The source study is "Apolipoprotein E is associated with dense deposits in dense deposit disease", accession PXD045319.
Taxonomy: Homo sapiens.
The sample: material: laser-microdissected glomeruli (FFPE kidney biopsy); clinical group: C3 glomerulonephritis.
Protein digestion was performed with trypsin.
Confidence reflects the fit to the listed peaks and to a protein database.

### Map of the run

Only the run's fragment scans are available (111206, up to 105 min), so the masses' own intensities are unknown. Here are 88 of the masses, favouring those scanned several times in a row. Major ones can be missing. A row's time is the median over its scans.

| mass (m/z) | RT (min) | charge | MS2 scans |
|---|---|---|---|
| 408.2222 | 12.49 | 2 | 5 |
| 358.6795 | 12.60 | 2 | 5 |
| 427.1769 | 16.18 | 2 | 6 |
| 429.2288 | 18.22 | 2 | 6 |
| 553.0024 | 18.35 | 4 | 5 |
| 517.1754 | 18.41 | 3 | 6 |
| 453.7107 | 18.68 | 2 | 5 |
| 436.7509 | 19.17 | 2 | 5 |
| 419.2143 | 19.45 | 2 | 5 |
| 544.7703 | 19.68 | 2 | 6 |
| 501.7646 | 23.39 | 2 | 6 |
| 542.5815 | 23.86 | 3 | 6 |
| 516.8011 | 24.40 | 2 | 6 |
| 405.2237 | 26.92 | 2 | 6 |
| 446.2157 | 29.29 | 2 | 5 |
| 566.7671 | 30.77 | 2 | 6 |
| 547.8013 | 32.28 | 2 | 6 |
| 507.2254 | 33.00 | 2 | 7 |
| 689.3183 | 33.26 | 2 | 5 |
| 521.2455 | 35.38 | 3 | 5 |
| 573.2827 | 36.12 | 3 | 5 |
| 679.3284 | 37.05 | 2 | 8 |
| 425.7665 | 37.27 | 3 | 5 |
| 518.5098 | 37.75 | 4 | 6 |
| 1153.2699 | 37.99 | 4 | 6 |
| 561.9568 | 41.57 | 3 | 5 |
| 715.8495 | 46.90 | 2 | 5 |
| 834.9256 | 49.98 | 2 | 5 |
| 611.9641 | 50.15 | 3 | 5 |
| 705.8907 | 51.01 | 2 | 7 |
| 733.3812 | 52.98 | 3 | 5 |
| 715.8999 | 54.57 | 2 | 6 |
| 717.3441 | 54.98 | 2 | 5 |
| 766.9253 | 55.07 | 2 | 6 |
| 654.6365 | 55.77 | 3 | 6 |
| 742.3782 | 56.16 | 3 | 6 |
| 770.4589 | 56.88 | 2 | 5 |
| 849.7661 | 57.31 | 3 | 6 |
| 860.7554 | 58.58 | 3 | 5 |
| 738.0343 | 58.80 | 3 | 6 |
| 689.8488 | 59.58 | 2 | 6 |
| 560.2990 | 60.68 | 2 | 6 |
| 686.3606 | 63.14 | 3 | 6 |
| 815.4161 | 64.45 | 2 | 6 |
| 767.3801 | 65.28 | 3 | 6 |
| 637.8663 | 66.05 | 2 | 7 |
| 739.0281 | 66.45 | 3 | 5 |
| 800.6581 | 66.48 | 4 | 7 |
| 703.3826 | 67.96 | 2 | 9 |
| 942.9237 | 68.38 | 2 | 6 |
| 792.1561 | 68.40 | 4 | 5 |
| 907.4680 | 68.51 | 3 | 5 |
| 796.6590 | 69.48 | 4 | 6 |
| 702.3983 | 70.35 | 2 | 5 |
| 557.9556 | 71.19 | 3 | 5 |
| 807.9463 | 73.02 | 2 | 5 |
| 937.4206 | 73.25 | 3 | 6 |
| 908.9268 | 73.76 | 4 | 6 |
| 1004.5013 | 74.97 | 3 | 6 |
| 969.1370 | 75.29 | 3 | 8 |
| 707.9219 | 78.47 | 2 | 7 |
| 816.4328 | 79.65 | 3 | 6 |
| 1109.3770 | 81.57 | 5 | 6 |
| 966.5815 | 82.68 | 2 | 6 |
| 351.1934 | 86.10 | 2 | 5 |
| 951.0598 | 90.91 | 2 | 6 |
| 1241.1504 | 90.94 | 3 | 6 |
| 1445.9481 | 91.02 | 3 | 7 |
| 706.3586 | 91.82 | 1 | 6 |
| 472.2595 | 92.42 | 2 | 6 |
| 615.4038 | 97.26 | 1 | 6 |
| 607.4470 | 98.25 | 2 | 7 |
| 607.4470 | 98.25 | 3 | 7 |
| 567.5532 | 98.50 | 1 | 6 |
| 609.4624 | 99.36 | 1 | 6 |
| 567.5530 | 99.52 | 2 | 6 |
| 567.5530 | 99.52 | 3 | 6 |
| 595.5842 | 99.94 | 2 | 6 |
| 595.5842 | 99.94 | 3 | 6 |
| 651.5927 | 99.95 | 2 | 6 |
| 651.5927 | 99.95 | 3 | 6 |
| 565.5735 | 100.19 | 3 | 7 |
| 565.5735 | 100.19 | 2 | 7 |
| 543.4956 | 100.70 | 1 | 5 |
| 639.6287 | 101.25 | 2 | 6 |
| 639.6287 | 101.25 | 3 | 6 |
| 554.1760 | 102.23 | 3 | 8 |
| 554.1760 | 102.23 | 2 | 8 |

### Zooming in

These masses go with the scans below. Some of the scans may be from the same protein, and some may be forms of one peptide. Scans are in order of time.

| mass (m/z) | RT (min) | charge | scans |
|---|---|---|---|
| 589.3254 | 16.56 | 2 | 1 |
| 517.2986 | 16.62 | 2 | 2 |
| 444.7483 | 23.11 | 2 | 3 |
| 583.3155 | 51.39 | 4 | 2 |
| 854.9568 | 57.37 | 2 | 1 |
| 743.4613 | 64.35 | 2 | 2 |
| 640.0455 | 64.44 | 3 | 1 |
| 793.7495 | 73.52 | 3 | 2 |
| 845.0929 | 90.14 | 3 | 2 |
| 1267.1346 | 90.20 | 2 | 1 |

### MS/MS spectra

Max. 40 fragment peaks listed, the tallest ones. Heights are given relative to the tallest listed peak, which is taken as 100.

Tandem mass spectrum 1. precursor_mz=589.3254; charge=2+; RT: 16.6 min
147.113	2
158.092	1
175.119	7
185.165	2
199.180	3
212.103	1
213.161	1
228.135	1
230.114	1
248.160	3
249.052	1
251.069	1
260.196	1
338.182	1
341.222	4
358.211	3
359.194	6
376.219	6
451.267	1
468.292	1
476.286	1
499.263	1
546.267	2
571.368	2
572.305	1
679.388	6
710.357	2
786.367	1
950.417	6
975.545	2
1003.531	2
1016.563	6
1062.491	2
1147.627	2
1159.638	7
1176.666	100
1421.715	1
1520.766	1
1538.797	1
Match: GSPTRPNPPVR 0.90
Protein: Dihydropyrimidinase-related protein 3 (DPYSL3, Q14195)
Assignments:
147.113	2	unknown
158.092	1	y1-17
175.119	7	y1
185.165	2	unknown
199.180	3	unknown
212.103	1	unknown
213.161	1	unknown
228.135	1	unknown
230.114	1	unknown
248.160	3	unknown
249.052	1	unknown
251.069	1	unknown
260.196	1	unknown
338.182	1	unknown
341.222	4	unknown
358.211	3	unknown
359.194	6	unknown
376.219	6	unknown
451.267	1	y4-17
468.292	1	y4
476.286	1	unknown
499.263	1	b5
546.267	2	unknown
571.368	2	unknown
572.305	1	unknown
679.388	6	y6
710.357	2	b7
786.367	1	unknown
950.417	6	unknown
975.545	2	unknown
1003.531	2	b10
1016.563	6	y9-17
1062.491	2	unknown
1147.627	2	unknown
1159.638	7	unknown
1176.666	100	unknown
1421.715	1	unknown
1520.766	1	unknown
1538.797	1	unknown

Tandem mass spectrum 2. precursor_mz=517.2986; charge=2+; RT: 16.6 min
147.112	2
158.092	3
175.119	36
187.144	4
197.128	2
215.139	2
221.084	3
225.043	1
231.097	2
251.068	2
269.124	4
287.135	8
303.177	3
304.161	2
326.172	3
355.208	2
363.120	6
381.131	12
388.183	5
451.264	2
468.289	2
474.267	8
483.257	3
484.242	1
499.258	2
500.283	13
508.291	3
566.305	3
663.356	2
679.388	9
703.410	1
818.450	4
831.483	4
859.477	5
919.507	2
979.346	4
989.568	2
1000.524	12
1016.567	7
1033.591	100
Compared with scan 1, this peptide measures about 144.05 Da lighter. The peaks in common include that scan's y1, y4 and y6. Moved by the same mass: scan 1's b5 to 355.21 (b3 here), b7 to 566.31 (b5 here), b10 to 859.48 (b8 here).
Match: PTRPNPPVR 0.95
Protein: Dihydropyrimidinase-related protein 3 (DPYSL3, Q14195)
Assignments:
147.112	2	unknown
158.092	3	y1-17
175.119	36	y1
187.144	4	unknown
197.128	2	unknown
215.139	2	unknown
221.084	3	unknown
225.043	1	unknown
231.097	2	unknown
251.068	2	unknown
269.124	4	unknown
287.135	8	unknown
303.177	3	unknown
304.161	2	unknown
326.172	3	unknown
355.208	2	b3
363.120	6	unknown
381.131	12	unknown
388.183	5	unknown
451.264	2	y4-17
468.289	2	y4
474.267	8	unknown
483.257	3	unknown
484.242	1	unknown
499.258	2	unknown
500.283	13	unknown
508.291	3	p-18(2+)
566.305	3	b5
663.356	2	b6
679.388	9	y6
703.410	1	unknown
818.450	4	unknown
831.483	4	a8
859.477	5	b8
919.507	2	y8-17
979.346	4	unknown
989.568	2	unknown
1000.524	12	unknown
1016.567	7	unknown
1033.591	100	p

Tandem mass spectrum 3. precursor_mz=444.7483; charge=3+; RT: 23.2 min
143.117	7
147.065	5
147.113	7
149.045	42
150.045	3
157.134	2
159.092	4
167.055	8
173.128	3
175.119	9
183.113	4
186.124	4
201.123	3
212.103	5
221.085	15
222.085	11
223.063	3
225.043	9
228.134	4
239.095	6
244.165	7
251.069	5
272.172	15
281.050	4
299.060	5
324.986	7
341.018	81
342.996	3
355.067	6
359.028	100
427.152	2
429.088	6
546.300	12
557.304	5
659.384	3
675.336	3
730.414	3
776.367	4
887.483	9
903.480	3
Match: unknown

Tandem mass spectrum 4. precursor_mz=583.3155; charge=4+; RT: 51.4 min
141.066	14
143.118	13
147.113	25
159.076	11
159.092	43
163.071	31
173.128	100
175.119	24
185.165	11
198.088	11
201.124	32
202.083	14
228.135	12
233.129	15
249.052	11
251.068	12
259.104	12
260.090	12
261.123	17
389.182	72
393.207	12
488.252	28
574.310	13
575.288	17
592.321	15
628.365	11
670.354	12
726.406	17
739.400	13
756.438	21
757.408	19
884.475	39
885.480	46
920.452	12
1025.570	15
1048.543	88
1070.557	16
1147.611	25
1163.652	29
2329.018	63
Match: GTGLHRYVWLVYEQDRPLK 0.99
Protein: Phosphatidylethanolamine-binding protein 1 (PEBP1, P30086)
Assignments:
141.066	14	b2-18
143.118	13	unknown
147.113	25	y1
159.076	11	b2
159.092	43	immonium W
163.071	31	unknown
173.128	100	unknown
175.119	24	unknown
185.165	11	unknown
198.088	11	b3-18
201.124	32	unknown
202.083	14	unknown
228.135	12	unknown
233.129	15	unknown
249.052	11	unknown
251.068	12	unknown
259.104	12	unknown
260.090	12	unknown
261.123	17	unknown
389.182	72	unknown
393.207	12	b7(2+)
488.252	28	unknown
574.310	13	y9(2+)
575.288	17	unknown
592.321	15	b10(2+)
628.365	11	unknown
670.354	12	unknown
726.406	17	unknown
739.400	13	unknown
756.438	21	y6
757.408	19	unknown
884.475	39	b8
885.480	46	y7
920.452	12	unknown
1025.570	15	unknown
1048.543	88	y8
1070.557	16	b9
1147.611	25	y9
1163.652	29	unknown
2329.018	63	unknown

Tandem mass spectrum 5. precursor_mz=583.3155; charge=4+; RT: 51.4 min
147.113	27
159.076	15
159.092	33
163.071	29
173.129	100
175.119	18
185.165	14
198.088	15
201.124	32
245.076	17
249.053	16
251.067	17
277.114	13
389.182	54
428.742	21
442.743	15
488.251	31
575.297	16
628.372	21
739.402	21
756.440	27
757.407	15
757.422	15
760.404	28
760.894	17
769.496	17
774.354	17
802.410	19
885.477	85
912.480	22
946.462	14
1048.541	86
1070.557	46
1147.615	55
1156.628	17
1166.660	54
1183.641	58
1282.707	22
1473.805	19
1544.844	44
The same precursor as scan 4 and at about the same time. The peaks in common include scan 4's b2, b9, y1, y6, y7, y8 and y9.
Match: GTGLHRYVWLVYEQDRPLK 0.99
Protein: Phosphatidylethanolamine-binding protein 1 (PEBP1, P30086)
Assignments:
147.113	27	y1
159.076	15	b2
159.092	33	immonium W
163.071	29	unknown
173.129	100	unknown
175.119	18	unknown
185.165	14	unknown
198.088	15	b3-18
201.124	32	unknown
245.076	17	unknown
249.053	16	unknown
251.067	17	unknown
277.114	13	unknown
389.182	54	unknown
428.742	21	unknown
442.743	15	b8(2+)
488.251	31	unknown
575.297	16	unknown
628.372	21	unknown
739.402	21	unknown
756.440	27	y6
757.407	15	unknown
757.422	15	unknown
760.404	28	unknown
760.894	17	unknown
769.496	17	unknown
774.354	17	unknown
802.410	19	unknown
885.477	85	y7
912.480	22	unknown
946.462	14	unknown
1048.541	86	y8
1070.557	46	b9
1147.615	55	y9
1156.628	17	unknown
1166.660	54	unknown
1183.641	58	b10
1282.707	22	b11
1473.805	19	unknown
1544.844	44	unknown

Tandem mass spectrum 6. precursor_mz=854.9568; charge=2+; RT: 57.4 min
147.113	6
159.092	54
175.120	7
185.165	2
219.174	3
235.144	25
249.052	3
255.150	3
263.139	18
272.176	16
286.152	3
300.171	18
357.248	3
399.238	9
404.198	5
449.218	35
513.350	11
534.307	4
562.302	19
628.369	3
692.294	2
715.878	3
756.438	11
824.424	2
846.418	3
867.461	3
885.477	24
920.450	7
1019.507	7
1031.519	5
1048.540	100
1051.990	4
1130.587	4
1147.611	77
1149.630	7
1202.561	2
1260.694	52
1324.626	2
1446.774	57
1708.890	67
Relative to scan 4, this peptide measures about 621.33 Da lighter. Shared peaks include scan 4's y1, y6, y7, y8 and y9. Shifted by that mass: scan 4's b8 to 263.14 (b2 here), b9 to 449.22 (b3 here).
Match: YVWLVYEQDRPLK 0.99
Protein: Phosphatidylethanolamine-binding protein 1 (PEBP1, P30086)
Assignments:
147.113	6	y1
159.092	54	immonium W
175.120	7	unknown
185.165	2	unknown
219.174	3	unknown
235.144	25	a2
249.052	3	unknown
255.150	3	unknown
263.139	18	b2
272.176	16	internal WL-28
286.152	3	unknown
300.171	18	internal WL
357.248	3	y3
399.238	9	internal VWL
404.198	5	unknown
449.218	35	b3
513.350	11	y4
534.307	4	a4
562.302	19	b4
628.369	3	unknown
692.294	2	unknown
715.878	3	unknown
756.438	11	y6
824.424	2	unknown
846.418	3	unknown
867.461	3	y7-18
885.477	24	y7
920.450	7	unknown
1019.507	7	unknown
1031.519	5	y8-17
1048.540	100	y8
1051.990	4	unknown
1130.587	4	y9-17
1147.611	77	y9
1149.630	7	unknown
1202.561	2	unknown
1260.694	52	y10
1324.626	2	unknown
1446.774	57	y11
1708.890	67	unknown

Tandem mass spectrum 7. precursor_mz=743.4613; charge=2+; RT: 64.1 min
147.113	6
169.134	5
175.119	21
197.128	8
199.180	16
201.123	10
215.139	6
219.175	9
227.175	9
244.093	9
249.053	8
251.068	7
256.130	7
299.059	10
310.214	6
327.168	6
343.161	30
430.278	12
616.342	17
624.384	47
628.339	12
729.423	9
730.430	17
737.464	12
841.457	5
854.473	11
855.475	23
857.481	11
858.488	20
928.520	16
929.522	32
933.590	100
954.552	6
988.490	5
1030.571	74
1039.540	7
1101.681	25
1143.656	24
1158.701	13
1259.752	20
Match: IITGPAPVLPPAALR 0.99
Protein: KH domain-containing RNA-binding protein QKI (QKI, Q96PU8)
Assignments:
147.113	6	unknown
169.134	5	internal PV-28
175.119	21	y1
197.128	8	internal PV
199.180	16	a2
201.123	10	unknown
215.139	6	internal IT
219.175	9	unknown
227.175	9	b2
244.093	9	unknown
249.053	8	unknown
251.068	7	unknown
256.130	7	internal TGP
299.059	10	unknown
310.214	6	b3-18
327.168	6	internal TGPA
343.161	30	unknown
430.278	12	y4
616.342	17	unknown
624.384	47	y6
628.339	12	unknown
729.423	9	unknown
730.430	17	unknown
737.464	12	y7
841.457	5	unknown
854.473	11	unknown
855.475	23	unknown
857.481	11	unknown
858.488	20	unknown
928.520	16	unknown
929.522	32	unknown
933.590	100	y9
954.552	6	unknown
988.490	5	unknown
1030.571	74	unknown
1039.540	7	unknown
1101.681	25	y11
1143.656	24	unknown
1158.701	13	y12
1259.752	20	y13
Another precursor seems to contribute: VDQLTAQLADLAAR (2+), giving b3 343.16, y6 616.34, y7 729.42, y8 857.48, y9 928.52

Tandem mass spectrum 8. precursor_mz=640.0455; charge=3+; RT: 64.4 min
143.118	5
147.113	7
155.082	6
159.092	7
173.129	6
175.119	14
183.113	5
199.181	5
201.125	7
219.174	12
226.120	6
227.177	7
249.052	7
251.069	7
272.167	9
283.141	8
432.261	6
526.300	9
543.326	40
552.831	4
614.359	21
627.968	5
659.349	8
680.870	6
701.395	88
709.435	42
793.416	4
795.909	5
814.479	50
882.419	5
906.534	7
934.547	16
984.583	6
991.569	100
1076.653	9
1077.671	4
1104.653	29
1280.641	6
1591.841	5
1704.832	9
Match: LSARPALPGAGLLSAPLSAR 0.99
Protein: Isoform 5 of PDZ and LIM domain protein 2 (PDLIM2, Q96JY6-5)
Assignments:
143.118	5	unknown
147.113	7	unknown
155.082	6	internal PG
159.092	7	unknown
173.129	6	a2
175.119	14	y1
183.113	5	b2-18
199.181	5	internal LL-28
201.125	7	b2
219.174	12	unknown
226.120	6	internal PGA
227.177	7	internal LL
249.052	7	unknown
251.069	7	unknown
272.167	9	y5(2+)
283.141	8	internal PGAG
432.261	6	b9(2+)
526.300	9	y5-17
543.326	40	y5
552.831	4	b12(2+)
614.359	21	y6
627.968	5	unknown
659.349	8	unknown
680.870	6	unknown
701.395	88	y7
709.435	42	b7
793.416	4	unknown
795.909	5	unknown
814.479	50	y8
882.419	5	unknown
906.534	7	unknown
934.547	16	b10
984.583	6	y10
991.569	100	b11
1076.653	9	a12
1077.671	4	unknown
1104.653	29	b12
1280.641	6	unknown
1591.841	5	unknown
1704.832	9	unknown

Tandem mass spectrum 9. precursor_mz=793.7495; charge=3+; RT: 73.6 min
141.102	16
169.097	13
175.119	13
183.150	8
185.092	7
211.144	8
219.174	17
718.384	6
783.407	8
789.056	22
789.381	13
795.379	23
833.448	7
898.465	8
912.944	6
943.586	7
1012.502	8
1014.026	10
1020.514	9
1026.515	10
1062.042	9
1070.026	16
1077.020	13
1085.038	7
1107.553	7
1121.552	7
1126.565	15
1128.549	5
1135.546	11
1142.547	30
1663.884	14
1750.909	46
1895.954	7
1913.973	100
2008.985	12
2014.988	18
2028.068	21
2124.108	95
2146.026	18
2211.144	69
Match: APSPLYSVEFSEEPFGVIVRR 0.90
Protein: Lysosomal alpha-glucosidase (GAA, P10253)
Assignments:
141.102	16	a2
169.097	13	b2
175.119	13	y1
183.150	8	internal PL-28
185.092	7	internal PS
211.144	8	internal PL
219.174	17	unknown
718.384	6	y12(2+)
783.407	8	unknown
789.056	22	unknown
789.381	13	unknown
795.379	23	unknown
833.448	7	unknown
898.465	8	unknown
912.944	6	unknown
943.586	7	y8
1012.502	8	unknown
1014.026	10	y17(2+)
1020.514	9	unknown
1026.515	10	unknown
1062.042	9	unknown
1070.026	16	unknown
1077.020	13	unknown
1085.038	7	unknown
1107.553	7	unknown
1121.552	7	unknown
1126.565	15	unknown
1128.549	5	unknown
1135.546	11	unknown
1142.547	30	unknown
1663.884	14	y14
1750.909	46	y15
1895.954	7	y16-18
1913.973	100	y16
2008.985	12	unknown
2014.988	18	unknown
2028.068	21	unknown
2124.108	95	y18
2146.026	18	unknown
2211.144	69	y19

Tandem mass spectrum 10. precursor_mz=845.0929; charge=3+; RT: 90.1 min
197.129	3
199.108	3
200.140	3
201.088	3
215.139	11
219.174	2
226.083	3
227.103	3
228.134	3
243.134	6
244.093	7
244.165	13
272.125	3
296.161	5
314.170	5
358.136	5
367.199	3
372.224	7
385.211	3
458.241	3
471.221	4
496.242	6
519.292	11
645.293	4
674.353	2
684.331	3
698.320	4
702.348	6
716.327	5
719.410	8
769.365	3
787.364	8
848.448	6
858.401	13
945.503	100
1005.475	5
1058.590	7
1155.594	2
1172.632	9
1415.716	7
Match: ELAAEMAAAFLNENLPESIFGAPK 0.99
Protein: Splicing factor 3B subunit 3 (SF3B3, Q15393)
Assignments:
197.129	3	unknown
199.108	3	internal PE-28
200.140	3	internal LN-28
201.088	3	internal AE
215.139	11	a2
219.174	2	unknown
226.083	3	internal NE-18
227.103	3	internal PE
228.134	3	internal LN
243.134	6	b2
244.093	7	internal NE
244.165	13	y2
272.125	3	internal AAE
296.161	5	b3-18
314.170	5	b3
358.136	5	internal NEN
367.199	3	b4-18
372.224	7	y4
385.211	3	b4
458.241	3	unknown
471.221	4	internal LNEN
496.242	6	b5-18
519.292	11	y5
645.293	4	b6
674.353	2	unknown
684.331	3	unknown
698.320	4	b7-18
702.348	6	unknown
716.327	5	b7
719.410	8	y7
769.365	3	unknown
787.364	8	b8
848.448	6	y8
858.401	13	b9
945.503	100	y9
1005.475	5	b10
1058.590	7	y10
1155.594	2	y11-17
1172.632	9	y11
1415.716	7	y13

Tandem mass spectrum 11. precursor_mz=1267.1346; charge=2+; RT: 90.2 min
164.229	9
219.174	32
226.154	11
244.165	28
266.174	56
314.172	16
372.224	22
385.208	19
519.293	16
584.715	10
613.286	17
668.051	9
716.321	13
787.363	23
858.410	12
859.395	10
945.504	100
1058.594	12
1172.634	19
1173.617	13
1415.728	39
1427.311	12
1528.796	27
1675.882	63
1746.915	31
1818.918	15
The same neutral mass as scan 10, at another charge and at about the same time. Recurring here: that scan's b9, y2, y4, y5, y9, y10, y11 and y13.
Match: ELAAEMAAAFLNENLPESIFGAPK 0.99
Protein: Splicing factor 3B subunit 3 (SF3B3, Q15393)
Assignments:
164.229	9	unknown
219.174	32	unknown
226.154	11	y2-18
244.165	28	y2
266.174	56	unknown
314.172	16	b3
372.224	22	y4
385.208	19	b4
519.293	16	y5
584.715	10	unknown
613.286	17	unknown
668.051	9	unknown
716.321	13	b7
787.363	23	b8
858.410	12	b9
859.395	10	unknown
945.504	100	y9
1058.594	12	y10
1172.634	19	y11
1173.617	13	unknown
1415.728	39	y13
1427.311	12	unknown
1528.796	27	y14
1675.882	63	y15
1746.915	31	y16
1818.918	15	unknown

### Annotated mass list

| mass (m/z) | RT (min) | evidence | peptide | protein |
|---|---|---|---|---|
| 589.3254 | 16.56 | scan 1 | GSPTRPNPPVR | DPYSL3 |
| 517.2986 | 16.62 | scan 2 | PTRPNPPVR | DPYSL3 |
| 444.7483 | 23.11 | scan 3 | unknown | - |
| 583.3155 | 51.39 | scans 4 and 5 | GTGLHRYVWLVYEQDRPLK | PEBP1 |
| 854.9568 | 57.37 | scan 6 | YVWLVYEQDRPLK | PEBP1 |
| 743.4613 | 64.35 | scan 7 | IITGPAPVLPPAALR | QKI |
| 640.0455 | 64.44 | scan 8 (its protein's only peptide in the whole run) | LSARPALPGAGLLSAPLSAR | PDLIM2 (rests on one peptide) |
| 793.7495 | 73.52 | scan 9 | APSPLYSVEFSEEPFGVIVRR | GAA |
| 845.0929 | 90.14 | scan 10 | ELAAEMAAAFLNENLPESIFGAPK | SF3B3 |
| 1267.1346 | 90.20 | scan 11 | ELAAEMAAAFLNENLPESIFGAPK | SF3B3 |

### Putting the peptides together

- Scans 1 and 2: 2 peptides of Dihydropyrimidinase-related protein 3 (DPYSL3, Q14195). These scans cover residues 521-531 of its 570 residues.
- Scans 4, 5 and 6: 2 peptides of Phosphatidylethanolamine-binding protein 1 (PEBP1, P30086). These scans cover residues 114-132 of its 187 residues.